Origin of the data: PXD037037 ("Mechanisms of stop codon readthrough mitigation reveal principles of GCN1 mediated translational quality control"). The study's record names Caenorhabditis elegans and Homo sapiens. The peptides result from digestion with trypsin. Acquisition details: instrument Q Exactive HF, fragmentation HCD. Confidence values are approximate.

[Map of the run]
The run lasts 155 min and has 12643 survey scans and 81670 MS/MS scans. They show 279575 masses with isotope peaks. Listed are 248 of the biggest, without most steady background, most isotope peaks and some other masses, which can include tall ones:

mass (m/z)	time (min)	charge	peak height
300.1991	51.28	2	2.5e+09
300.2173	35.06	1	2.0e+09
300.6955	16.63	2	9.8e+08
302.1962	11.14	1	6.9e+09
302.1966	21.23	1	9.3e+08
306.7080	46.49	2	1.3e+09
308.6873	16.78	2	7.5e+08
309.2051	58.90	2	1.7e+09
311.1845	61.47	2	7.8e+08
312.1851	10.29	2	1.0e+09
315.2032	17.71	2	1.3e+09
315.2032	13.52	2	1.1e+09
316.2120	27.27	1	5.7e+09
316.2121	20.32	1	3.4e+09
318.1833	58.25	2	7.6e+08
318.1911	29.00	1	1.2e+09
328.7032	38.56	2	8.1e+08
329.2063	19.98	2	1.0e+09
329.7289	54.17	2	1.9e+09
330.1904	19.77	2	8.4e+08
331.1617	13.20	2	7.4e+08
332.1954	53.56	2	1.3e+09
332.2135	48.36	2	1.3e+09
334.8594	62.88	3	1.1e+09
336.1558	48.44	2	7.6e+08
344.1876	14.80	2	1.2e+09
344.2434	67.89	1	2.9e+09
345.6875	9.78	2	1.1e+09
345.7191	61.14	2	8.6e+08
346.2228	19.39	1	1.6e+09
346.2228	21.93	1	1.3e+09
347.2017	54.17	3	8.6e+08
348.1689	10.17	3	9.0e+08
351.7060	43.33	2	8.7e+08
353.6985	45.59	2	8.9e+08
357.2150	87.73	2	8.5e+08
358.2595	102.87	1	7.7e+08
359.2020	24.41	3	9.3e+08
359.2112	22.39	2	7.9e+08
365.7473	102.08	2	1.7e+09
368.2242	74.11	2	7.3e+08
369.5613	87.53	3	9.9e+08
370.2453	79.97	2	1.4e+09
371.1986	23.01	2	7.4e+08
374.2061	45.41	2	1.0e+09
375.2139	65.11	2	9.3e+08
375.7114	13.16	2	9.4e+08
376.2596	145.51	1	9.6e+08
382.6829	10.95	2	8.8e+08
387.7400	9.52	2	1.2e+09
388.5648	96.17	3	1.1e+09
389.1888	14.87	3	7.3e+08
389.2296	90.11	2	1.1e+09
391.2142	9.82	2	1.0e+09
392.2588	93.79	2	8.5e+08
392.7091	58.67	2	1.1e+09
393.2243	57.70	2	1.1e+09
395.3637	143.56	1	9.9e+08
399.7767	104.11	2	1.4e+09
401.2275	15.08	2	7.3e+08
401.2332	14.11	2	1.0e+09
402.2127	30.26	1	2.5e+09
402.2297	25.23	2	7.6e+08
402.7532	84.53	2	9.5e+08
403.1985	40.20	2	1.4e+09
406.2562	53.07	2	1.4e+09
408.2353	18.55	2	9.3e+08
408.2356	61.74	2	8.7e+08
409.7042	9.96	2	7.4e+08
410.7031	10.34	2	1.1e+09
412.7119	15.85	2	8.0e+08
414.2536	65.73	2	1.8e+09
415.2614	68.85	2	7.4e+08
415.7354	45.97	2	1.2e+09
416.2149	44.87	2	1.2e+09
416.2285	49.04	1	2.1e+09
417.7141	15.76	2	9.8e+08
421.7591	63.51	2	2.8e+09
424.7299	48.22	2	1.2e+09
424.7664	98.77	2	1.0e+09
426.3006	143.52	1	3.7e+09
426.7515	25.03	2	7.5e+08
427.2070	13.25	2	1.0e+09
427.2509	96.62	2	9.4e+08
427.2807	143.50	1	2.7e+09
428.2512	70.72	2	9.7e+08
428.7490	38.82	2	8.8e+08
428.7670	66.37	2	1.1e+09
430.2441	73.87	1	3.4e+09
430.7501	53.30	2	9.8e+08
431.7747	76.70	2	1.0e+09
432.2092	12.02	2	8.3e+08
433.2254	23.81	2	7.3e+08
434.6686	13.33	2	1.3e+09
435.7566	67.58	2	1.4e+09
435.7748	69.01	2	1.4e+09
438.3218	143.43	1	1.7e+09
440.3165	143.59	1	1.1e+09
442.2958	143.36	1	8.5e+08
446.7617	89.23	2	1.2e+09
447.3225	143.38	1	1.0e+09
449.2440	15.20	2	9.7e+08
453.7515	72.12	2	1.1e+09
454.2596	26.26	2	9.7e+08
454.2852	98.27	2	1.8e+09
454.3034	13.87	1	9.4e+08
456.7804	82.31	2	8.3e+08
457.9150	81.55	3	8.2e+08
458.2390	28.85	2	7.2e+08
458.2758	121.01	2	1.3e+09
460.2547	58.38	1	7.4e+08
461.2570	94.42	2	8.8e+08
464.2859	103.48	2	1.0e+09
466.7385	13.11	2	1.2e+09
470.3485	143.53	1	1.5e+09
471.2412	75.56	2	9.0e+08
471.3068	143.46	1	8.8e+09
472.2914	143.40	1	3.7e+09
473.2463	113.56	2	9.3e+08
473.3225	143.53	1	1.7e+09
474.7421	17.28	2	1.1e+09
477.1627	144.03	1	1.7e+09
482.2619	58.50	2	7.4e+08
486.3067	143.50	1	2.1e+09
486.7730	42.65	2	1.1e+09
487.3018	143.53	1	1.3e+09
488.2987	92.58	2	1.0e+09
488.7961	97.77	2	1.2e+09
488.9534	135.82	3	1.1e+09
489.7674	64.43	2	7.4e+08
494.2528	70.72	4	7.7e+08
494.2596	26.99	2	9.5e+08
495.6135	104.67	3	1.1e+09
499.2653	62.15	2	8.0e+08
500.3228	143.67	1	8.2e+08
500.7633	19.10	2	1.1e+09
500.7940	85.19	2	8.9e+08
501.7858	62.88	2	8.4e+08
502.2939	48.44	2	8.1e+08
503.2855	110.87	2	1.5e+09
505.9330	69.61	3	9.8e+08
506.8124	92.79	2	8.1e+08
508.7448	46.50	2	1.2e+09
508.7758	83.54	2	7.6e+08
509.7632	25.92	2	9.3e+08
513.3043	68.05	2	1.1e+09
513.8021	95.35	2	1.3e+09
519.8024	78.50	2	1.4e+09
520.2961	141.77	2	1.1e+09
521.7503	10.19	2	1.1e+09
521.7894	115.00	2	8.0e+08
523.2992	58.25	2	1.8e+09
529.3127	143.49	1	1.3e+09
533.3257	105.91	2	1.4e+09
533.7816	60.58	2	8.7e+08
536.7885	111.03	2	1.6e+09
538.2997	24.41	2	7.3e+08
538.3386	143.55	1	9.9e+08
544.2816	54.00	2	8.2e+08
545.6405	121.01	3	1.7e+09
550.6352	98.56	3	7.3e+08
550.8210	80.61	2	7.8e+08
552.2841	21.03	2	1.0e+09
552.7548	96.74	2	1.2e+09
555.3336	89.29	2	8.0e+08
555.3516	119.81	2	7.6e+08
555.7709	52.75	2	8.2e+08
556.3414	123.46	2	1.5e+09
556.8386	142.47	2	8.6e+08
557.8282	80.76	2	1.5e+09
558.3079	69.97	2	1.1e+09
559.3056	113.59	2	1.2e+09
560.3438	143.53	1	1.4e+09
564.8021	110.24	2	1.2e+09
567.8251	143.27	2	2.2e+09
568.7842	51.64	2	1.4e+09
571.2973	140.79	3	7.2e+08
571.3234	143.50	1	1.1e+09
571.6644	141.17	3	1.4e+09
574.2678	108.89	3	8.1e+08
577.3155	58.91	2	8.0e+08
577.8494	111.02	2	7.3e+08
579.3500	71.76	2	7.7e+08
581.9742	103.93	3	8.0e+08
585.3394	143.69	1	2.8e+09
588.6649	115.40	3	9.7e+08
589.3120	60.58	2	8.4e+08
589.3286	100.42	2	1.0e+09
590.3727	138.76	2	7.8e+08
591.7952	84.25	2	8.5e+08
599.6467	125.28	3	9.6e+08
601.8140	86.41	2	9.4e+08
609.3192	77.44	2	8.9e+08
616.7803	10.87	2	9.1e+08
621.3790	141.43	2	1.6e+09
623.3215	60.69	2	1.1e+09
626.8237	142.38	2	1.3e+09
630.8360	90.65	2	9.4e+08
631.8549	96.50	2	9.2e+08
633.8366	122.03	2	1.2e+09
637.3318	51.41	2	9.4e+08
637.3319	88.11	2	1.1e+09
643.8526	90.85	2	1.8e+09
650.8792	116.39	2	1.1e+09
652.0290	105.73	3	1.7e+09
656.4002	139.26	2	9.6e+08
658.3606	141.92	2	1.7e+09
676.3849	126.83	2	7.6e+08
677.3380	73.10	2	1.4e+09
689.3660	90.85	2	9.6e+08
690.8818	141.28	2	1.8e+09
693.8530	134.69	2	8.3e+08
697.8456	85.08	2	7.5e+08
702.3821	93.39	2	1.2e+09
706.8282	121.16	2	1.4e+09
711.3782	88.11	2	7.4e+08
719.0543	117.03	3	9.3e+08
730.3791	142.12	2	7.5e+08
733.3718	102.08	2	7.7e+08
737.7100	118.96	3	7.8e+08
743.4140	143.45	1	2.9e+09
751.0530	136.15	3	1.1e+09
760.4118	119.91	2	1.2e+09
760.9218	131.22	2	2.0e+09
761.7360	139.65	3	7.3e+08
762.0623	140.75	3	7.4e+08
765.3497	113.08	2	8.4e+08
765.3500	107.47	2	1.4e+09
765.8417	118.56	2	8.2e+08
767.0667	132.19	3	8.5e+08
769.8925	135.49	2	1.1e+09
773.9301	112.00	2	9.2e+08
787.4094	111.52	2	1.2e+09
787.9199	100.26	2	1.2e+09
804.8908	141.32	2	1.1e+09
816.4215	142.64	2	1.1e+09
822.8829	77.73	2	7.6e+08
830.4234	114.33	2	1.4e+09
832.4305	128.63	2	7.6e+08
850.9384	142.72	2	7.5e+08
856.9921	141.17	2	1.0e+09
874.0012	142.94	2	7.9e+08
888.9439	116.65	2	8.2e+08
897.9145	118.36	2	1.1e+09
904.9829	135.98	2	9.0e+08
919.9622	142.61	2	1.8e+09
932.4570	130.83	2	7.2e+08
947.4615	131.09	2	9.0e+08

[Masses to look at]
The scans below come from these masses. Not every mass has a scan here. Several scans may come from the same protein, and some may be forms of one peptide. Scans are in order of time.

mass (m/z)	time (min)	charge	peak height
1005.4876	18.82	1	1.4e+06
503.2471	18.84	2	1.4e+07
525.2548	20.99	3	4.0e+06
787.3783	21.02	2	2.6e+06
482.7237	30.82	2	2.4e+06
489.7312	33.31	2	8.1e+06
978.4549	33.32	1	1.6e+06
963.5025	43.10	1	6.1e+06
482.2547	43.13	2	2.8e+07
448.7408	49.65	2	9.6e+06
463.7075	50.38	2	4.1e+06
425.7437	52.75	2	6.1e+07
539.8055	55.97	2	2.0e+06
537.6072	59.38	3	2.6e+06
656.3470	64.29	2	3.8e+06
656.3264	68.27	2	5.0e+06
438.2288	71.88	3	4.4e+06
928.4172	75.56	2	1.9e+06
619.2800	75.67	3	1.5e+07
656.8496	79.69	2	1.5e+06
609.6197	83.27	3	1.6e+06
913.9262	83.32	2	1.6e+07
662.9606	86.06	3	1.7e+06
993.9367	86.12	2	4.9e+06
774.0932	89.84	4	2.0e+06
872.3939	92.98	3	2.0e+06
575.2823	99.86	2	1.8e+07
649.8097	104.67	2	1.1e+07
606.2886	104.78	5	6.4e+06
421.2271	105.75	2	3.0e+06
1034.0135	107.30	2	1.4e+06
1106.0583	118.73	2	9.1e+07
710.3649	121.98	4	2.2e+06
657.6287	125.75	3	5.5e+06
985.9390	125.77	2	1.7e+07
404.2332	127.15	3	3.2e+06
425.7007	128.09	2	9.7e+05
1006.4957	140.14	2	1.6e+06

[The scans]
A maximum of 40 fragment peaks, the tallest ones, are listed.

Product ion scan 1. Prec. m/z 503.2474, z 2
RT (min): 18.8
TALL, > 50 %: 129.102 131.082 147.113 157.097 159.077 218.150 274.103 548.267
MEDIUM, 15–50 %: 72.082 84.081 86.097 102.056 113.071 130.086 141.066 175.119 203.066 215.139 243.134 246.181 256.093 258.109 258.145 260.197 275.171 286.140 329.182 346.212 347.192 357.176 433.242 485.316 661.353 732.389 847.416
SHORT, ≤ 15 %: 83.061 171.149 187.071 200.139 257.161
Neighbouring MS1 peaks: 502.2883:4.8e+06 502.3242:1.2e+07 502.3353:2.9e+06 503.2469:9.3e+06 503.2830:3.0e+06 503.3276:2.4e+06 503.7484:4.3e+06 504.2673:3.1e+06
Peak assignments: 84.081 imm. K-NH3 | 86.097 imm. L/I | 129.102 y1-H2O | 130.086 y1-NH3 | 131.082 a2 | 141.066 b2-H2O | 147.113 y1 | 159.077 b2 | 187.071 DA internal | 203.066 SD internal | 256.093 b3-H2O | 257.161 y2-H2O | 258.145 y2-NH3 | 274.103 b3 | 275.171 y2 | 329.182 y3-NH3 | 346.212 y3 | 433.242 y4 | 548.267 y5 | 661.353 y6 | 732.389 y7 | 847.416 y8
Sequence: ASDALDSAQK 0.99
Source protein: Plant Late Embryo Abundant (LEA) related (lea-1, H2FLL1)

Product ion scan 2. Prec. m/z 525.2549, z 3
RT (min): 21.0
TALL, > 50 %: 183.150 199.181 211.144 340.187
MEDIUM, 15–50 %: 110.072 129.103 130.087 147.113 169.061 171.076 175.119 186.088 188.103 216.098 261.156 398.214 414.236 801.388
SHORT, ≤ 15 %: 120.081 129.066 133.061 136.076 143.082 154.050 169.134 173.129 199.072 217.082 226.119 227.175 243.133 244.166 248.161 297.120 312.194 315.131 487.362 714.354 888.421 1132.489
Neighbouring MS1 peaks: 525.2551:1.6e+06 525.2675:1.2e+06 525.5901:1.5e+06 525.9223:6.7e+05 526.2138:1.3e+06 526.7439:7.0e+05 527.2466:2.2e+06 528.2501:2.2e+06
Peak assignments: 110.072 imm. H | 129.103 y1-H2O | 130.087 y1-NH3 | 147.113 y1 | 199.181 a2 | 227.175 b2 | 261.156 y2 | 398.214 y3 | 714.354 y6 | 801.388 y7 | 888.421 y8 | 1132.489 y10
Sequence: LINTDESSNTTHNK 0.99
Source protein: Plant Late Embryo Abundant (LEA) related (lea-1, H2FLL1)

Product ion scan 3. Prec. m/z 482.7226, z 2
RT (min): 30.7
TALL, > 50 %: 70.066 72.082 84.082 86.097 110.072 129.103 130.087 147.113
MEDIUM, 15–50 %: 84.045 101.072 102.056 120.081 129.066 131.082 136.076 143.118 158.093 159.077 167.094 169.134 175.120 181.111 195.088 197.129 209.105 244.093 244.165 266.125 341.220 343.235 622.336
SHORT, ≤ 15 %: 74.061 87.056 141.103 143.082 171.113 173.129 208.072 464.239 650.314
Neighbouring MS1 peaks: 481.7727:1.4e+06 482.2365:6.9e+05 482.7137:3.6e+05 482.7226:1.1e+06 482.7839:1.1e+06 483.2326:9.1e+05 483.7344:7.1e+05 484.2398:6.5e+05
Peak assignments: 74.061 imm. T | 84.082 imm. K-NH3 | 101.072 a2 | 129.066 b2 | 129.103 y1-H2O | 130.087 y1-NH3 | 147.113 y1 | 244.093 b3 | 464.239 y4 | 650.314 y5
Sequence: AGDAWDTTK 0.99
Source protein: Plant Late Embryo Abundant (LEA) related (lea-1, H2FLL1)

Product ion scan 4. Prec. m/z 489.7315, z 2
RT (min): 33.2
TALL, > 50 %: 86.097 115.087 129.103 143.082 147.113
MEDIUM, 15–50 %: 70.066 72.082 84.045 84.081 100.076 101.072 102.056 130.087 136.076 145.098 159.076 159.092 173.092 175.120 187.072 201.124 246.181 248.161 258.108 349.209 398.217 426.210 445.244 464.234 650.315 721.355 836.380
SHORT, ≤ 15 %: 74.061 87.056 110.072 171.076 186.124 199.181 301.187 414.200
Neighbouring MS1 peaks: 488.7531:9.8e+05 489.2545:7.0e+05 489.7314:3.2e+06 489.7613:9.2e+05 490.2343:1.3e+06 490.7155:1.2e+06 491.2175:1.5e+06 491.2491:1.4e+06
Peak assignments: 74.061 imm. T | 84.081 imm. K-NH3 | 115.087 a2 | 129.103 y1-H2O | 130.087 y1-NH3 | 143.082 b2 | 147.113 y1 | 159.076 AD-CO internal | 159.092 imm. W | 187.072 AD internal | 248.161 y2 | 258.108 b3 | 349.209 y3 | 464.234 y4 | 650.315 y5 | 721.355 y6 | 836.380 y7
Sequence: AADAWDTTK 0.99
Source protein: Plant Late Embryo Abundant (LEA) related (lea-1, H2FLL1)

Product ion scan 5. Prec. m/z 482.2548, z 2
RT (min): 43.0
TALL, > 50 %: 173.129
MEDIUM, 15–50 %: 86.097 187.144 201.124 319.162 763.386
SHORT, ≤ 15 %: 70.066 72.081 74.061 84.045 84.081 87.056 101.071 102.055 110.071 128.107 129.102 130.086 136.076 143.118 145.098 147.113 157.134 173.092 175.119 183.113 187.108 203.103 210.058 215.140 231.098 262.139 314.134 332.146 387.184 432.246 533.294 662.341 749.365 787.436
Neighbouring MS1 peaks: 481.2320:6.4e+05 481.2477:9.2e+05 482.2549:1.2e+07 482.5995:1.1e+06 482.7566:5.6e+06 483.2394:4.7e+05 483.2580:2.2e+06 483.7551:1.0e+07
Peak assignments: 74.061 imm. T | 84.045 imm. E-H2O | 84.081 imm. K-NH3 | 86.097 imm. L/I | 102.055 imm. E | 129.102 y1-H2O | 130.086 y1-NH3 | 147.113 y1 | 173.129 a2 | 183.113 b2-H2O | 187.144 IT-CO internal | 201.124 b2 | 203.103 TE-CO internal | 215.140 IT internal | 231.098 TE internal | 262.139 y2 | 314.134 TET-H2O internal | 319.162 y3 | 332.146 TET internal | 432.246 y4 | 533.294 y5 | 662.341 y6 | 763.386 y7
Sequence: SITETIGDK 0.99
Source protein: Plant Late Embryo Abundant (LEA) related (lea-1, H2FLL1)

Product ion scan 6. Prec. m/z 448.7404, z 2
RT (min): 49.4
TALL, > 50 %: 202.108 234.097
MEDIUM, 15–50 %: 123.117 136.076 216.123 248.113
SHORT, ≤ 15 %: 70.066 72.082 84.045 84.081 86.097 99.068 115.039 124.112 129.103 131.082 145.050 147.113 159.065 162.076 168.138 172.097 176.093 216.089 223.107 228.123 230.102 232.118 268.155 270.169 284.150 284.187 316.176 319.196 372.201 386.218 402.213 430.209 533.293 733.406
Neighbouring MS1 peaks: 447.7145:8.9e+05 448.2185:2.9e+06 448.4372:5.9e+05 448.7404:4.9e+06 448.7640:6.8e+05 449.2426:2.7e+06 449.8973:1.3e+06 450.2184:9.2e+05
Peak assignments: 72.082 imm. V | 84.081 imm. K-NH3 | 86.097 imm. L/I | 129.103 y1-H2O | 136.076 imm. Y | 147.113 y1 | 223.107 a2 | 319.196 y3 | 533.293 y5 | 733.406 y7
Sequence: YSIVDTAK 0.90
Source protein: Plant Late Embryo Abundant (LEA) related (lea-1, H2FLL1)

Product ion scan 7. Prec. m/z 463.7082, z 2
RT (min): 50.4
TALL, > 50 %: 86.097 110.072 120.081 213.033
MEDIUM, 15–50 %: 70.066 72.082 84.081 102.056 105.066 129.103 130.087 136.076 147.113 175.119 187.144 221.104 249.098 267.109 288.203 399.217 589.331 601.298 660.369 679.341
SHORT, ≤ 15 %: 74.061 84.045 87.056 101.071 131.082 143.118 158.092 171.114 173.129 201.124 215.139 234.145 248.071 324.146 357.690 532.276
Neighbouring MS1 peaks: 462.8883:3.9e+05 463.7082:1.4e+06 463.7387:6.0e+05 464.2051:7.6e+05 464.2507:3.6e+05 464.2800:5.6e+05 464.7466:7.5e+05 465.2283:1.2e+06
Peak assignments: 84.045 imm. E-H2O | 86.097 imm. L/I | 102.056 imm. E | 120.081 imm. F | 158.092 y1-NH3 | 175.119 y1 | 248.071 b2 | 288.203 y2 | 532.276 y4 | 679.341 y5
Sequence: SC(+57.02)FEDIR 0.95
Source protein: GB1/RHD3-type G domain-containing protein (atln-1, Q9BMU4)

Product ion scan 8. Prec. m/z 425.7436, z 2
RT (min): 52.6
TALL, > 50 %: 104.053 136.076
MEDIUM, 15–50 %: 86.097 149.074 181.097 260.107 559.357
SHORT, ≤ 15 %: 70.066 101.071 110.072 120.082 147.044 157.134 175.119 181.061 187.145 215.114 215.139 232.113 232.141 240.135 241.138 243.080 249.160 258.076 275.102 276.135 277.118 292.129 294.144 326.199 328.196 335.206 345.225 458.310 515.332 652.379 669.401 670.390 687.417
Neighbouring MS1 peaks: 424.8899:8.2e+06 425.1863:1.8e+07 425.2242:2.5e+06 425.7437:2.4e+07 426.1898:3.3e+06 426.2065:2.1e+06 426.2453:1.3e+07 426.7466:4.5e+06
Peak assignments: 86.097 imm. L/I | 101.071 imm. Q | 136.076 imm. Y | 175.119 y1 | 187.145 TL-CO internal | 215.139 TL internal | 275.102 b2-NH3 | 292.129 b2 | 328.196 y3-NH3 | 335.206 y6-H2O²⁺ | 345.225 y3 | 458.310 y4 | 559.357 y5 | 669.401 y6-H2O | 670.390 y6-NH3 | 687.417 y6
Sequence: YQTLGIR 0.95
Source protein: Galactosylgalactosylxylosylprotein 3-beta-glucuronosyltransferase (nglcat3, Q4VYA9)

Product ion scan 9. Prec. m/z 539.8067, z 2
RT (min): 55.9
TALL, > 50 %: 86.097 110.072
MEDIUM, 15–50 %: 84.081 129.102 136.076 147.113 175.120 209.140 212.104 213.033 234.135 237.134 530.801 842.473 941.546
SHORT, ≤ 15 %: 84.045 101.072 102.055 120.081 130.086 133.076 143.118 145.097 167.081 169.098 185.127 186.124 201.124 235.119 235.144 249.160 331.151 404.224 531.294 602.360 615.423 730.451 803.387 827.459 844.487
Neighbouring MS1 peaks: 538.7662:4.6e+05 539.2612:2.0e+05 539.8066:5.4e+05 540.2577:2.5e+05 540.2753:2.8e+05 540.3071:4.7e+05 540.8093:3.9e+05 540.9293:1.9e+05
Peak assignments: 86.097 imm. L/I | 110.072 imm. H | 175.120 y1 | 212.104 PN internal | 235.119 b2 | 331.151 b3-H2O | 530.801 parent-H2O²⁺ | 531.294 parent-NH3²⁺ | 615.423 y5 | 730.451 y6 | 827.459 y7-NH3 | 844.487 y7 | 941.546 y8
Sequence: HPNDLLLTR 0.99
Source protein: DNA-directed RNA polymerase subunit (rpc-1, Q18566)

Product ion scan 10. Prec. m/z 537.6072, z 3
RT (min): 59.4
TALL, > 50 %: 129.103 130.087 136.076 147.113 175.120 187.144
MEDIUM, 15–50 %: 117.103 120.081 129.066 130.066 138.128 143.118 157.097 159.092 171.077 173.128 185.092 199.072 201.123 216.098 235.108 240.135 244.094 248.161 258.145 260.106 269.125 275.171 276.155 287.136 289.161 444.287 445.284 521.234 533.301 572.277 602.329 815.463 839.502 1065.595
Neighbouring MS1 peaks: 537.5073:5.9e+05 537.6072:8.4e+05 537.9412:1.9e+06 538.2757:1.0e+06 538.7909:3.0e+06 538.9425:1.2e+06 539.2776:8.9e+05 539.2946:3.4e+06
Peak assignments: 129.103 y1-H2O | 130.066 y2-NH3²⁺ | 130.087 y1-NH3 | 147.113 y1 | 199.072 b2-NH3 | 216.098 b2 | 258.145 y2-H2O | 276.155 y2 | 533.301 y9²⁺ | 839.502 y7 | 1065.595 y9
Sequence: TNENSPETVHLIEK 0.90
Source protein: Solute carrier family 12 member 1 (nkcc-1, H8ESD5)

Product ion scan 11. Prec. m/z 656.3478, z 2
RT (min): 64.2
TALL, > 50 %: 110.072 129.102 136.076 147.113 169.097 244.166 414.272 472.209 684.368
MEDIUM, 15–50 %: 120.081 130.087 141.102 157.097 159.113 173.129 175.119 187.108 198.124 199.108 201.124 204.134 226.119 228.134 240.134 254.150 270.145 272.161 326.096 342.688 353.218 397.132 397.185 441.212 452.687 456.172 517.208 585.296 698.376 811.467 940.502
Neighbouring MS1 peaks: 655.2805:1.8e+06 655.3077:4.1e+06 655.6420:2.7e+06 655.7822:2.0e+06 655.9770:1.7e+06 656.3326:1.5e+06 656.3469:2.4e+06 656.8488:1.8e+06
Peak assignments: 110.072 imm. H | 159.113 a2 | 169.097 b2-H2O | 175.119 y1 | 187.108 b2 | 226.119 b3-H2O | 472.209 y3 | 585.296 y4 | 698.376 y5 | 811.467 y6 | 940.502 y7
Sequence: VSGQELLIHC(+57.02)R 0.99
Source protein: Heat shock protein Hsp-12.2 (hsp-12.2, P34328)

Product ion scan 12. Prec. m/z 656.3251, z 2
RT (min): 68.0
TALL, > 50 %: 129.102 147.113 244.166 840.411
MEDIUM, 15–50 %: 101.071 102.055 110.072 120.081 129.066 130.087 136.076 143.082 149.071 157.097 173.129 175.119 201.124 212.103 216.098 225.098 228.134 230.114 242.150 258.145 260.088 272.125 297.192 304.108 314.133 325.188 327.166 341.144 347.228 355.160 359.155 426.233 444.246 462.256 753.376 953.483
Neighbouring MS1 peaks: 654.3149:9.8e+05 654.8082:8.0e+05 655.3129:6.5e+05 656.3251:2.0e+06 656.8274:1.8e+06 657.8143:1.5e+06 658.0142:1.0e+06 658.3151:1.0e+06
Peak assignments: 101.071 GA-CO internal | 129.066 GA internal | 129.102 a2 | 130.087 y1-NH3 | 136.076 imm. Y | 147.113 y1 | 157.097 b2 | 173.129 SI-CO internal | 201.124 SI internal | 216.098 SGA internal | 258.145 ISG internal | 260.088 GDS internal | 272.125 b3 | 341.144 b4-H2O | 347.228 y3 | 359.155 b4 | 444.246 y4-H2O | 462.256 y4 | 753.376 y7 | 840.411 y8 | 953.483 y9
Sequence: VGDSISGAYDTVK 0.99
Source protein: Plant Late Embryo Abundant (LEA) related (lea-1, H2FLL1)

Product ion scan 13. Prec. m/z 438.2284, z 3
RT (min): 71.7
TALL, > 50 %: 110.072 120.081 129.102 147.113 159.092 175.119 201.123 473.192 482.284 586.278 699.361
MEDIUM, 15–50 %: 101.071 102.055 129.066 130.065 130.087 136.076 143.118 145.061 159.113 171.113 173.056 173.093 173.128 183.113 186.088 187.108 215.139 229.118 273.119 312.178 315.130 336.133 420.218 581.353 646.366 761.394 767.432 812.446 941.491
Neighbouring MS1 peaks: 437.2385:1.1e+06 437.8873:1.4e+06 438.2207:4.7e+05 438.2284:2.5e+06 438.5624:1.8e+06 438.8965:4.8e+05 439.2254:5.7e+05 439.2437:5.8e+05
Compared with scan 11, the neutral mass is about 0.98 Da heavier. Shared peaks include that scan's b2. Shifted by that mass: that scan's y3 to 473.192, y4 to 586.278, y5 to 699.361, y6 to 812.446, y7 to 941.491.
Peak assignments: 101.071 imm. Q | 102.055 imm. E | 110.072 imm. H | 159.113 a2 | 187.108 b2 | 273.119 SGQ internal | 315.130 GQE internal | 336.133 y2 | 473.192 y3 | 586.278 y4 | 699.361 y5 | 812.446 y6 | 941.491 y7
Sequence: VSGQELLIHC(+57.02)R(+0.98) 0.65; else something unlisted 0.35
Source protein: Heat shock protein Hsp-12.2 (hsp-12.2, P34328), if the peptide is right

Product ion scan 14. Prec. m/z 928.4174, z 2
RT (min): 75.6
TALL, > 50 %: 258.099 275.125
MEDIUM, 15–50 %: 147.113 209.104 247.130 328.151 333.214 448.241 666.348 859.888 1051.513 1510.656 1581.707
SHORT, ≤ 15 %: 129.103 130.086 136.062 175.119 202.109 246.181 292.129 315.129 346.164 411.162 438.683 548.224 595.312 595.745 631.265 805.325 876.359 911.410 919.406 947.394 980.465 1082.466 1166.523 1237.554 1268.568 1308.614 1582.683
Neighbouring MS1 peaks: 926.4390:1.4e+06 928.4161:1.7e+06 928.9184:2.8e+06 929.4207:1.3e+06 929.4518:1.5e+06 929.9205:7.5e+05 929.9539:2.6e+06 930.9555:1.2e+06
Peak assignments: 129.103 y1-H2O | 130.086 y1-NH3 | 147.113 y1 | 209.104 HA internal | 246.181 y2 | 247.130 a2 | 275.125 b2 | 315.129 AQD internal | 328.151 b3-H2O | 333.214 y3 | 346.164 b3 | 411.162 HASD internal | 438.683 b9²⁺ | 448.241 y4 | 548.224 b5 | 595.312 y5 | 595.745 b12²⁺ | 631.265 b13²⁺ | 666.348 y6 | 805.325 b8 | 859.888 y17²⁺ | 876.359 b9 | 919.406 parent-H2O²⁺ | 947.394 b10 | 980.465 y9 | 1051.513 y10 | 1166.523 y11 | 1237.554 y12 | 1308.614 y13 | 1510.656 y15 | 1581.707 y16
Sequence: HHASDAADAAQDAFDSVK 0.99
Source protein: Plant Late Embryo Abundant (LEA) related (lea-1, H2FLL1)

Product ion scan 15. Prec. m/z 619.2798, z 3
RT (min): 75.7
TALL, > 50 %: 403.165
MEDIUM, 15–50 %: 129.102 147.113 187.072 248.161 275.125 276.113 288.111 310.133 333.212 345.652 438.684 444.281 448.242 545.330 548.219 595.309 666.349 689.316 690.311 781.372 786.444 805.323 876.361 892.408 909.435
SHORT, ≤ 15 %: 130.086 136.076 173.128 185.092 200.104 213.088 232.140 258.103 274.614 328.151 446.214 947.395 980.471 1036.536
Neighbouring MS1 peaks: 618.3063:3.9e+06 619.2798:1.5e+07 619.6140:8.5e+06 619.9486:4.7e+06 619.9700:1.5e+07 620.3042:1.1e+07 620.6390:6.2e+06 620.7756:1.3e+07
Same neutral mass as scan 14, at another charge and at about the same time. The peaks in common include scan 14's b9²⁺, b10, y1, y3, y4, y5, y6 and y9.
Peak assignments: 129.102 y1-H2O | 130.086 y1-NH3 | 147.113 y1 | 187.072 DA internal | 200.104 AQ internal | 274.614 b5²⁺ | 275.125 b2 | 310.133 b6²⁺ | 328.151 b3-H2O | 333.212 y3 | 345.652 b7²⁺ | 403.165 b8²⁺ | 438.684 b9²⁺ | 446.214 y8-H2O²⁺ | 448.242 y4 | 548.219 b5 | 595.309 y5 | 666.349 y6 | 781.372 y7 | 805.323 b8 | 876.361 b9 | 892.408 y8-NH3 | 909.435 y8 | 947.395 b10 | 980.471 y9
Sequence: HHASDAADAAQDAFDSVK 0.99
Source protein: Plant Late Embryo Abundant (LEA) related (lea-1, H2FLL1)

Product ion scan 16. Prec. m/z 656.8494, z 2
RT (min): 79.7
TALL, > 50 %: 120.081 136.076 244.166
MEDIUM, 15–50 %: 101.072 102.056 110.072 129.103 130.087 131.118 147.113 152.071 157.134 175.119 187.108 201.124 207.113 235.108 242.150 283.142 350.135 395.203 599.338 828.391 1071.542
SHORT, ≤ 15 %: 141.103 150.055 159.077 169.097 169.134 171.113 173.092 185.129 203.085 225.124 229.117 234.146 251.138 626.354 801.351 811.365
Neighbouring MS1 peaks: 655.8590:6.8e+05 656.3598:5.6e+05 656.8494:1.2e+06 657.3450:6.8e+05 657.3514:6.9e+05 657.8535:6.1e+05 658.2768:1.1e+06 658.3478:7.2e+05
Peak assignments: 101.072 imm. Q | 129.103 y1-H2O | 130.087 y1-NH3 | 136.076 imm. Y | 147.113 y1 | 225.124 b2-NH3 | 242.150 b2 | 244.166 y2 | 283.142 PAN internal | 626.354 y6 | 1071.542 y10
Sequence: LQPANYGPLDPK 0.90
Source protein: DNA-directed RNA polymerase subunit (rpc-1, Q18566)

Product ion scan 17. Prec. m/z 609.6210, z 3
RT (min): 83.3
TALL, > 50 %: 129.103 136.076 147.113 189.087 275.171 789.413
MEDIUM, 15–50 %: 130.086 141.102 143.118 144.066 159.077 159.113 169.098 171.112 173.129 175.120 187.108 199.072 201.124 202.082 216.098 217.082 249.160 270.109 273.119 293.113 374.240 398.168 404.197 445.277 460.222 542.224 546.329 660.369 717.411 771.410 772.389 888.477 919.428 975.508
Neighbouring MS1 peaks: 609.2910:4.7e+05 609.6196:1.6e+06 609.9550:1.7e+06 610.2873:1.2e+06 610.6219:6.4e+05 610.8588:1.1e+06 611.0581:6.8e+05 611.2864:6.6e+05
Peak assignments: 129.103 y1-H2O | 130.086 y1-NH3 | 136.076 imm. Y | 143.118 AV-CO internal | 147.113 y1 | 159.077 SA internal | 159.113 SV-CO internal | 169.098 SV-H2O internal | 171.112 AV internal | 187.108 SV internal | 189.087 a2 | 199.072 b2-H2O | 201.124 y2-NH3 | 202.082 NS internal | 216.098 NT internal | 217.082 b2 | 270.109 b3-H2O | 273.119 ANS internal | 275.171 y3 | 293.113 YE internal | 374.240 y4 | 445.277 y5 | 542.224 b6-H2O | 546.329 y6 | 660.369 y7 | 771.410 y8-H2O | 772.389 y8-NH3 | 789.413 y8 | 888.477 y9 | 975.508 y10
Sequence: DTANSAYESVENTAVGAK 0.99
Source protein: Plant Late Embryo Abundant (LEA) related (lea-1, H2FLL1)

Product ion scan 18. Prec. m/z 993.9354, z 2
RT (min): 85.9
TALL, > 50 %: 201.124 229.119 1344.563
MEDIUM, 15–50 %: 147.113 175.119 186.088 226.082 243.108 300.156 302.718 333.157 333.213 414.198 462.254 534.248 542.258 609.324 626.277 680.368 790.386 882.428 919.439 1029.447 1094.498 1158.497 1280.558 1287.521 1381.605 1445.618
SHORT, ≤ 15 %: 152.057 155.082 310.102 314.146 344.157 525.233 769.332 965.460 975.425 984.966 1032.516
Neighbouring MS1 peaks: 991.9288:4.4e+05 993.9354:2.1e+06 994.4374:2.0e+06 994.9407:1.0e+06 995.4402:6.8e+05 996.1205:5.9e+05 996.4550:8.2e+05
Peak assignments: 147.113 y1 | 186.088 AN internal | 201.124 a2 | 229.119 b2 | 243.108 NQ internal | 300.156 b3 | 314.146 ANQ internal | 333.213 y3 | 344.157 NQT internal | 414.198 b4 | 462.254 y4 | 525.233 b5-NH3 | 542.258 b5 | 609.324 y5 | 626.277 b6-NH3 | 680.368 y6 | 882.428 y8 | 965.460 y9-CH4SO | 1029.447 y9 | 1094.498 y10-CH4SO | 1158.497 y10 | 1280.558 y12-CH4SO | 1344.563 y12 | 1381.605 y13-CH4SO | 1445.618 y13
Sequence: DLANQTGEEM(+15.99)SDAFESVK 0.99
Source protein: Plant Late Embryo Abundant (LEA) related (lea-1, H2FLL1)

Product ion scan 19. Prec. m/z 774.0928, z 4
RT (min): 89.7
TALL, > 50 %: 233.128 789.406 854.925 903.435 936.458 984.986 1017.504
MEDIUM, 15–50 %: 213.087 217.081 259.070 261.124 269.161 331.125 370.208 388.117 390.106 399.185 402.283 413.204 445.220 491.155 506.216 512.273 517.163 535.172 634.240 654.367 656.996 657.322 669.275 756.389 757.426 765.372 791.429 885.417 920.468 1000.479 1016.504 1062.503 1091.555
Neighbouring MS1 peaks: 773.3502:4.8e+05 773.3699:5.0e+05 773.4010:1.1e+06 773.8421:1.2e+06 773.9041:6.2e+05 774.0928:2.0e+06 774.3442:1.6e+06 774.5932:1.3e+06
Peak assignments: 213.087 b2-CH4SO | 217.081 DT internal | 233.128 PY-CO internal | 261.124 PY internal | 331.125 GGDT internal | 388.117 b3-H2O | 390.106 C(+57.02)GGD internal | 402.283 y3 | 517.163 b4-H2O | 535.172 b4 | 634.240 b5 | 654.367 y5 | 656.996 y16³⁺ | 789.406 y13²⁺ | 791.429 y6 | 854.925 y14²⁺ | 920.468 y7 | 936.458 y15²⁺ | 984.986 y16²⁺
Sequence: EM(+15.99)EEVC(+57.02)GGDTPYMSTNELLEHHDRVK as its M+1 isotope 0.90
Source protein: GB1/RHD3-type G domain-containing protein (atln-1, Q9BMU4)

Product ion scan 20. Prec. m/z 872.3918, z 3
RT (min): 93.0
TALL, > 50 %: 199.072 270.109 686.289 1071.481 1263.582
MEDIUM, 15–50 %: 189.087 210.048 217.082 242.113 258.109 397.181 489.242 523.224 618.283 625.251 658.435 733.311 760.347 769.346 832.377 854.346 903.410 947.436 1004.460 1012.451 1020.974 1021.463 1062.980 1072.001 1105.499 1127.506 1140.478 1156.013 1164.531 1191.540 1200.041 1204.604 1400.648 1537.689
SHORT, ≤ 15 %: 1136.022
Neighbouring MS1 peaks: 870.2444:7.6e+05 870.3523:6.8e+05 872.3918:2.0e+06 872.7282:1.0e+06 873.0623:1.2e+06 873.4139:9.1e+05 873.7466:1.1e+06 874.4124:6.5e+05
Peak assignments: 189.087 a2 | 199.072 b2-H2O | 217.082 b2 | 258.109 AGE internal | 270.109 b3-H2O | 397.181 HSAT internal | 489.242 y4 | 618.283 y5 | 733.311 y6 | 760.347 y14-H2O²⁺ | 769.346 y14²⁺ | 832.377 y7 | 903.410 y8 | 947.436 y17²⁺ | 1004.460 y9 | 1012.451 y18-NH3²⁺ | 1020.974 y18²⁺ | 1062.980 y19-NH3²⁺ | 1071.481 y19²⁺ | 1105.499 y10 | 1127.506 y20-NH3²⁺ | 1136.022 y20²⁺ | 1156.013 y21-NH3²⁺ | 1164.531 y21²⁺ | 1191.540 y22-NH3²⁺ | 1200.041 y22²⁺ | 1263.582 y12 | 1400.648 y13 | 1537.689 y14
Sequence: DTAGETFENIHHSATTAVDEAREN 0.99
Source protein: Plant Late Embryo Abundant (LEA) related (lea-1, H2FLL1)

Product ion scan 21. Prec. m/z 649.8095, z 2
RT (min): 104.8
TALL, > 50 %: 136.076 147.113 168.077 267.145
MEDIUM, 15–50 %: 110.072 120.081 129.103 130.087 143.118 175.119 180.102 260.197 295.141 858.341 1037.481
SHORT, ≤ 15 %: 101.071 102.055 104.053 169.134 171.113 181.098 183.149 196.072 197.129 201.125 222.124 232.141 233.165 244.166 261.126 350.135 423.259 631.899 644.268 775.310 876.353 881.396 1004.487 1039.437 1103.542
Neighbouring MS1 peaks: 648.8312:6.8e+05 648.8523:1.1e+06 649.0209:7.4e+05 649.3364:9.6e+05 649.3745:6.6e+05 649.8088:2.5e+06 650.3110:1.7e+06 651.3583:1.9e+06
Peak assignments: 104.053 imm. M | 120.081 imm. F | 175.119 y1 | 197.129 b2-CH4SO | 232.141 y2 | 261.126 b2 | 881.396 y7 | 1037.481 y9
Sequence: LM(+15.99)GVNLC(+57.02)FDGR as its M+1 isotope 0.55; else something unlisted 0.45
Source protein: 2-oxoacid dehydrogenase acyltransferase catalytic domain-containing protein (dlat-2, O45279), if the peptide is right

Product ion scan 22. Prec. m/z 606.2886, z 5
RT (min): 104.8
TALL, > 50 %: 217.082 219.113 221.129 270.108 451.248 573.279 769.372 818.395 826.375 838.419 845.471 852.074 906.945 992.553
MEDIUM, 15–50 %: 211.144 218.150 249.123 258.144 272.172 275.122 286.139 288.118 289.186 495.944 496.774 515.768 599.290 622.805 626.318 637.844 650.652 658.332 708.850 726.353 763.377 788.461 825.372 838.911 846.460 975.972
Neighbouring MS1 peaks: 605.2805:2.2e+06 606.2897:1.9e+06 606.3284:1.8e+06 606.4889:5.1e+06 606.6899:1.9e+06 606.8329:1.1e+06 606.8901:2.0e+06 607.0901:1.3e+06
Peak assignments: 217.082 b2 | 218.150 y2 | 221.129 TF-CO internal | 249.123 TF internal | 270.108 b3-H2O | 275.122 HH internal | 286.139 AVD internal | 288.118 b3 | 289.186 y3 | 451.248 y9²⁺ | 515.768 y10²⁺ | 573.279 y11²⁺ | 622.805 y12²⁺ | 650.652 y19³⁺ | 658.332 y13²⁺ | 708.850 y14²⁺ | 726.353 y21³⁺ | 769.372 y22³⁺ | 818.395 y23³⁺ | 838.419 y17²⁺ | 852.074 y24³⁺ | 906.945 y18²⁺
Sequence: DTAGETFENIHHSATTAVDEARENAAAAK 0.99
Source protein: Plant Late Embryo Abundant (LEA) related (lea-1, H2FLL1)

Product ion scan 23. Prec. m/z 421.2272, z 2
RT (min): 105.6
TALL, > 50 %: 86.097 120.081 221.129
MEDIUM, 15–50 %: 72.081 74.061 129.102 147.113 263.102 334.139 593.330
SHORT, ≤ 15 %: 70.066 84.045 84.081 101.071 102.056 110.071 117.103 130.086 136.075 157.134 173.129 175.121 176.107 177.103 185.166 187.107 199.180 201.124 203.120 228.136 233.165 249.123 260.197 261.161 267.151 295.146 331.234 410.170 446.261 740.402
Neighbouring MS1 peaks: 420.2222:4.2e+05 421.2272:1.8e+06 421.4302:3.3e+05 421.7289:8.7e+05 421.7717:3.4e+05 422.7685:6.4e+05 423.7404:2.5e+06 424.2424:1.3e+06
Peak assignments: 74.061 a1 | 84.081 imm. K-NH3 | 86.097 imm. L/I | 120.081 imm. F | 129.102 y1-H2O | 130.086 y1-NH3 | 147.113 y1 | 221.129 a2 | 249.123 b2 | 260.197 y2 | 263.102 FD internal | 267.151 FF-CO internal | 295.146 FF internal | 331.234 y3 | 334.139 FDA internal | 410.170 FFD internal | 446.261 y4 | 593.330 y5 | 740.402 y6
Sequence: TFFDALK 0.99
Source protein: UBR-type domain-containing protein (CELE_T22C1.1, Q22662)

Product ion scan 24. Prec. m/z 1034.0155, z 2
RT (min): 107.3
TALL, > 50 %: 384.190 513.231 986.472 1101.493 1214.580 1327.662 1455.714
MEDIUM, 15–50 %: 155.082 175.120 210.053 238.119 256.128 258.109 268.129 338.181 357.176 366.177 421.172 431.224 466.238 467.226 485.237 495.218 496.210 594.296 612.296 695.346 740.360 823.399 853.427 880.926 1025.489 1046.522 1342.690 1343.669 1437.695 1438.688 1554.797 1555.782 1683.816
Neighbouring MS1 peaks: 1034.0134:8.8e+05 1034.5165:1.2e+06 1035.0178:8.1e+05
Peak assignments: 155.082 b2 | 175.120 y1 | 238.119 b3-H2O | 256.128 b3 | 258.109 QE internal | 338.181 y2 | 357.176 QEV internal | 366.177 b4-H2O | 384.190 b4 | 466.238 y3 | 485.237 a5 | 495.218 b5-H2O | 496.210 b5-NH3 | 513.231 b5 | 594.296 y4 | 612.296 b6 | 695.346 y5 | 740.360 b7 | 823.399 y6 | 853.427 b8 | 986.472 y7 | 1025.489 parent-NH3²⁺ | 1101.493 y8 | 1214.580 y9 | 1327.662 y10 | 1437.695 y11-H2O | 1438.688 y11-NH3 | 1455.714 y11 | 1554.797 y12 | 1683.816 y13
Sequence: PGTQEVQILDYQTQQYR 0.99
Source protein: Probable acyl-coenzyme A oxidase acox-1.5 (acox-1.5, P34355)

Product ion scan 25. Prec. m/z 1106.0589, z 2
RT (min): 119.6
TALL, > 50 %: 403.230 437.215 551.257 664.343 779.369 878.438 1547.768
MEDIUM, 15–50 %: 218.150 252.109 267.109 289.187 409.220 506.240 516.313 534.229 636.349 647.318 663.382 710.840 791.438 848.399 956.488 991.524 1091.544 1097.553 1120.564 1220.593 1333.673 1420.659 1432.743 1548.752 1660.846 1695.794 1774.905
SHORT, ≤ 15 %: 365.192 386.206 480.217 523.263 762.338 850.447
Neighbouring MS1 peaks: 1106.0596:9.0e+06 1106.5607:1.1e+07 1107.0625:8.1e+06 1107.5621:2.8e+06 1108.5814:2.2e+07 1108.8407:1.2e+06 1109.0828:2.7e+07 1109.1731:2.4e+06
Peak assignments: 218.150 y2 | 252.109 HN internal | 267.109 EH internal | 289.187 y3 | 365.192 HNI internal | 386.206 y4-NH3 | 403.230 y4 | 409.220 a4 | 437.215 b4 | 480.217 HNID internal | 516.313 y5 | 523.263 a5 | 534.229 b5-NH3 | 551.257 b5 | 636.349 a6 | 647.318 b6-NH3 | 663.382 y6 | 664.343 b6 | 710.840 b13²⁺ | 762.338 b7-NH3 | 779.369 b7 | 791.438 y7 | 848.399 b15²⁺ | 850.447 a8 | 878.438 b8 | 956.488 y17²⁺ | 991.524 b9 | 1091.544 y10 | 1097.553 parent-NH3²⁺ | 1120.564 b10 | 1220.593 y11 | 1333.673 y12 | 1420.659 b13 | 1432.743 y13 | 1547.768 y14 | 1660.846 y15 | 1695.794 b15 | 1774.905 y16
Sequence: LGEHNIDVLEGNEQFINAAK 0.99
Source protein: Trypsin (P00761, Sus scrofa), a common contaminant

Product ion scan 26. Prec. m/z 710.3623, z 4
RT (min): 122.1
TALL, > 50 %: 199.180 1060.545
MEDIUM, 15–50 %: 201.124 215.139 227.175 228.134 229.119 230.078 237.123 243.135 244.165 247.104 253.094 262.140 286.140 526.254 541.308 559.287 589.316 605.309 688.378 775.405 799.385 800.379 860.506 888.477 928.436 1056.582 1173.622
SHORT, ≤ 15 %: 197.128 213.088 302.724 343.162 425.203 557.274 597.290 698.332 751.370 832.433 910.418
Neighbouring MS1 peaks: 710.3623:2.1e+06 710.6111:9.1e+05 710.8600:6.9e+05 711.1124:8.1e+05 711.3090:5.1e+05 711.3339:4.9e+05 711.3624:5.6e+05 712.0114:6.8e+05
Peak assignments: 199.180 a2 | 227.175 b2 | 262.140 y2 | 425.203 y3 | 526.254 y4 | 597.290 y5 | 698.332 y6 | 799.385 y7 | 910.418 y8-H2O | 928.436 y8
Sequence: IIGTYAQTELGHGTNLGAIETTATYDK 0.90
Source protein: Probable acyl-coenzyme A oxidase acox-1.5 (acox-1.5, P34355)

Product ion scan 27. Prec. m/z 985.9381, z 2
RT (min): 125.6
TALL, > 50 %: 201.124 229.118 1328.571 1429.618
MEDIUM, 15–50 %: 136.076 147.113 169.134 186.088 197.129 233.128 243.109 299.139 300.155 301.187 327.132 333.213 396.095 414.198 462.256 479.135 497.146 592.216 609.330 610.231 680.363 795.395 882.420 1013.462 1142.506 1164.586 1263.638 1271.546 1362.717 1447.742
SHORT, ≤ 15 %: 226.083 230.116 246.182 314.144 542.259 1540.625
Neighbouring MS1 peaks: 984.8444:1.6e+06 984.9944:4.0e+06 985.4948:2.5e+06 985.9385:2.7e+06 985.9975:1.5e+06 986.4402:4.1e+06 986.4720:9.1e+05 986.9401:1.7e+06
Relative to scan 18, the neutral mass is about 15.99 Da lighter. Shared peaks include scan 18's b4, b5, y1, y3, y4, y5, y6 and y8. Shifted by that mass: scan 18's y9 to 1013.462, y10 to 1142.506, y12 to 1328.571, y13 to 1429.618.
Peak assignments: 147.113 y1 | 186.088 AN internal | 201.124 a2 | 229.118 b2 | 243.109 NQ internal | 246.182 y2 | 300.155 b3 | 314.144 ANQ internal | 333.213 y3 | 414.198 b4 | 462.256 y4 | 542.259 b5 | 609.330 y5 | 680.363 y6 | 795.395 y7 | 882.420 y8 | 1013.462 y9 | 1142.506 y10 | 1271.546 y11 | 1328.571 y12 | 1429.618 y13
Sequence: DLANQTGEEMSDAFESVK 0.99
Source protein: Plant Late Embryo Abundant (LEA) related (lea-1, H2FLL1)

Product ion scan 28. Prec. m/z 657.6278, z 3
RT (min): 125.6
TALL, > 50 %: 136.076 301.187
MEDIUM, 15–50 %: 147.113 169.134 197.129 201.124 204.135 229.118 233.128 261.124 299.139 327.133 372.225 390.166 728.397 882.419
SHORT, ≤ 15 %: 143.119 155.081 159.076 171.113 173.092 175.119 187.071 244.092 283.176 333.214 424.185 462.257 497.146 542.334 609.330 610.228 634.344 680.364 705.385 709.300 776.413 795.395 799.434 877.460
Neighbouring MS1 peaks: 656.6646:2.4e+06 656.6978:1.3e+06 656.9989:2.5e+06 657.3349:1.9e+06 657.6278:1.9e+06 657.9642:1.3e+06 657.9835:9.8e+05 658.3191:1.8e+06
The same neutral mass as scan 27, in a different charge state and at about the same time. Recurring here: scan 27's b2, y1, y3, y4, y5, y6, y7 and y8.
Peak assignments: 147.113 y1 | 201.124 a2 | 229.118 b2 | 333.214 y3 | 462.257 y4 | 609.330 y5 | 680.364 y6 | 795.395 y7 | 882.419 y8
Sequence: DLANQTGEEMSDAFESVK 0.90
Source protein: Plant Late Embryo Abundant (LEA) related (lea-1, H2FLL1)
Apparently also in the isolation window: YYPVPYESGLAGEGLAPGK (3+, m/z 656.67): 204.135 y2 | 301.187 y3 | 327.133 b2 | 372.225 y4 | 424.185 b3 | 542.334 y6 | 728.397 y8 | 799.434 y9

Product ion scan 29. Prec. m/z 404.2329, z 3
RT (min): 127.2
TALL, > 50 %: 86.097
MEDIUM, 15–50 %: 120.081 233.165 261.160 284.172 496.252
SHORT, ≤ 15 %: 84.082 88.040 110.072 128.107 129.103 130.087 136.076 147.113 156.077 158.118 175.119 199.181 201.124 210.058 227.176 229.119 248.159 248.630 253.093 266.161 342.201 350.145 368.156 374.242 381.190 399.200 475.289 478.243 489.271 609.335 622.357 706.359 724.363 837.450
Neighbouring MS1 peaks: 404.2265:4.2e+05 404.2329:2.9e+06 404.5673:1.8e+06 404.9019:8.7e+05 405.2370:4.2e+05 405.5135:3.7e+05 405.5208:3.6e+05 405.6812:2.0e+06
Peak assignments: 84.082 imm. K-NH3 | 86.097 imm. L/I | 88.040 imm. D | 110.072 imm. H | 120.081 imm. F | 129.103 y1-H2O | 130.087 y1-NH3 | 147.113 y1 | 199.181 IL-CO internal | 201.124 LD-CO internal | 227.176 IL internal | 229.119 LD internal | 233.165 a2 | 248.630 y4²⁺ | 253.093 DH internal | 261.160 b2 | 266.161 y2-H2O | 284.172 y2 | 342.201 ILD internal | 350.145 PDH internal | 374.242 b3 | 381.190 y3-H2O | 399.200 y3 | 478.243 y4-H2O | 489.271 FILD internal | 496.252 y4 | 609.335 y5 | 706.359 y6-H2O | 724.363 y6 | 837.450 y7
Sequence: LFILDLPDHK 0.99
Source protein: EH domain-binding protein 1 (ehbp-1, G5ECW3)

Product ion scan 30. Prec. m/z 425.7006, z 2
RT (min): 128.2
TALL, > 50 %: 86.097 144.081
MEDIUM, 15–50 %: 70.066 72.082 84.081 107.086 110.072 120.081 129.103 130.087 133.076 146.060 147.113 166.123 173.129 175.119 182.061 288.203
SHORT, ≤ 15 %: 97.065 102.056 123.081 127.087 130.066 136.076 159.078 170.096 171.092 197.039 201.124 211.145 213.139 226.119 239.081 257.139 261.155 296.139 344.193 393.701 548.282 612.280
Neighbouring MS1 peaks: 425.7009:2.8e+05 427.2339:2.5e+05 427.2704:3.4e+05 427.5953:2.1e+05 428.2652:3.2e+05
Peak assignments: 84.081 imm. K-NH3 | 110.072 imm. H | 120.081 imm. F | 129.103 y1-H2O | 130.087 y1-NH3 | 147.113 y1 | 159.078 b2 | 261.155 y2 | 296.139 b3 | 344.193 y3-CH4SO | 393.701 parent-CH4SO²⁺
Sequence: SAHFM(+15.99)NK 0.50; else something unlisted 0.50
Source protein: Pumilio domain-containing protein 5 (puf-5, Q20757), if the peptide is right

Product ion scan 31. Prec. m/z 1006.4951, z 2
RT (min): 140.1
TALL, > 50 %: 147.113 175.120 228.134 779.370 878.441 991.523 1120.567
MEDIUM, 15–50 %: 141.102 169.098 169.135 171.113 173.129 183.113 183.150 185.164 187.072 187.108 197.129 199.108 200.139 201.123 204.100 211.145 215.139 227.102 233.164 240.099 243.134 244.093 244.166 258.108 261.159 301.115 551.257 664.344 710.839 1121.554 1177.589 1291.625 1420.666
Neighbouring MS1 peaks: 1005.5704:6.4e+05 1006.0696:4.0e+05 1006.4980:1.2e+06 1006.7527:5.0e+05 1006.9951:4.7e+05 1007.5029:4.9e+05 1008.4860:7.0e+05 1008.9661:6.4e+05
Against scan 25, this peptide measures about 199.13 Da lighter. Shared peaks include that scan's b5, b6, b7, b8, b9, b10, b13 and b13²⁺. Shifted by that mass: scan 25's y4 to 204.100 (y2 here).
Peak assignments: 171.113 b2 | 187.072 y2-NH3 | 204.100 y2 | 301.115 EGN internal | 551.257 b5 | 664.344 b6 | 710.839 b13²⁺ | 779.370 b7 | 878.441 b8 | 991.523 b9 | 1120.567 b10 | 1177.589 b11 | 1291.625 b12 | 1420.666 b13
Sequence: LGEHNIDVLEGNEQFINA 0.99
Source protein: Trypsin (P00761, Sus scrofa), a common contaminant

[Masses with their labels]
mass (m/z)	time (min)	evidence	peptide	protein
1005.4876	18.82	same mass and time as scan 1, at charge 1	ASDALDSAQK	lea-1
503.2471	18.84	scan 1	ASDALDSAQK	lea-1
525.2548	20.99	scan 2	LINTDESSNTTHNK	lea-1
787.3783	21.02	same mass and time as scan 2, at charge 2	LINTDESSNTTHNK	lea-1
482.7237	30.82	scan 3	AGDAWDTTK	lea-1
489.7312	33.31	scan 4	AADAWDTTK	lea-1
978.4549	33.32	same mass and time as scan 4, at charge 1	AADAWDTTK	lea-1
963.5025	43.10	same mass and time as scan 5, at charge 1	SITETIGDK	lea-1
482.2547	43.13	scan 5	SITETIGDK	lea-1
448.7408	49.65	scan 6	YSIVDTAK	lea-1
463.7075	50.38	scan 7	SC(+57.02)FEDIR	atln-1
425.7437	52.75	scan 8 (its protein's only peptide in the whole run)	YQTLGIR	nglcat3 (rests on one peptide)
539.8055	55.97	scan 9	HPNDLLLTR	rpc-1
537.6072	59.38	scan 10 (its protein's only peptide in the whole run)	TNENSPETVHLIEK	nkcc-1 (rests on one peptide)
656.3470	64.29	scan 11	VSGQELLIHC(+57.02)R	hsp-12.2
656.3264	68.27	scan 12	VGDSISGAYDTVK	lea-1
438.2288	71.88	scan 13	VSGQELLIHC(+57.02)R(+0.98) (uncertain)	hsp-12.2, if the peptide is right
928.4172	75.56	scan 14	HHASDAADAAQDAFDSVK	lea-1
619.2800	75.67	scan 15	HHASDAADAAQDAFDSVK	lea-1
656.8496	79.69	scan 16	LQPANYGPLDPK	rpc-1
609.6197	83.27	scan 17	DTANSAYESVENTAVGAK	lea-1
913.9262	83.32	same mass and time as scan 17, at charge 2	DTANSAYESVENTAVGAK	lea-1
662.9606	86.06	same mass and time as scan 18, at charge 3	DLANQTGEEM(+15.99)SDAFESVK	lea-1
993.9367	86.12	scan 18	DLANQTGEEM(+15.99)SDAFESVK	lea-1
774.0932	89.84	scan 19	EM(+15.99)EEVC(+57.02)GGDTPYMSTNELLEHHDRVK as its M+1 isotope	atln-1
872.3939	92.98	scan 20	DTAGETFENIHHSATTAVDEAREN	lea-1
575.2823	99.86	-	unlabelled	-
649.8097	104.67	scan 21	LM(+15.99)GVNLC(+57.02)FDGR as its M+1 isotope (uncertain)	dlat-2, if the peptide is right
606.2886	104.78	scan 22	DTAGETFENIHHSATTAVDEARENAAAAK	lea-1
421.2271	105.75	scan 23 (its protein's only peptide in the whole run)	TFFDALK	UBR-type domain-containing protein (Q22662) (rests on one peptide)
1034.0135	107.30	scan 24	PGTQEVQILDYQTQQYR	acox-1.5
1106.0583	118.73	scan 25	LGEHNIDVLEGNEQFINAAK	Trypsin (P00761) of Sus scrofa, a contaminant
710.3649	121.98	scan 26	IIGTYAQTELGHGTNLGAIETTATYDK	acox-1.5
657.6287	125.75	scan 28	DLANQTGEEMSDAFESVK	lea-1
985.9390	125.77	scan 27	DLANQTGEEMSDAFESVK	lea-1
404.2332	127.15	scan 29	LFILDLPDHK	ehbp-1
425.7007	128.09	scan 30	SAHFM(+15.99)NK (only a guess)	puf-5, if the peptide is right
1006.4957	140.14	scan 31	LGEHNIDVLEGNEQFINA	Trypsin (P00761) of Sus scrofa, a contaminant

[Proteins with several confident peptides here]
- Scans 1, 2, 3, 4, 5, 6, 12, 14, 15, 17, 18, 20, 22, 27 and 28: 12 peptides of Plant Late Embryo Abundant (LEA) related (lea-1, H2FLL1). These scans cover residues 75-88, 97-114, 240-257, 424-432, 536-548, 602-610, 768-776, 819-836, 1039-1048, 1142-1170 and 1182-1189 of its 1397 residues.
- Scans 7 and 19: 2 peptides of GB1/RHD3-type G domain-containing protein (atln-1, Q9BMU4). These scans cover residues 270-276 and 381-406 of its 573 residues.
- Scans 9 and 16: 2 peptides of DNA-directed RNA polymerase subunit (rpc-1, Q18566). These scans cover residues 49-60 and 242-250 of its 1400 residues.
- Scans 24 and 26: 2 peptides of Probable acyl-coenzyme A oxidase acox-1.5 (acox-1.5, P34355). These scans cover residues 144-170 and 326-342 of its 659 residues.
- Scans 25 and 31: 2 peptides of Trypsin (P00761, Sus scrofa), a common contaminant. These scans cover residues 58-77 of its 231 residues.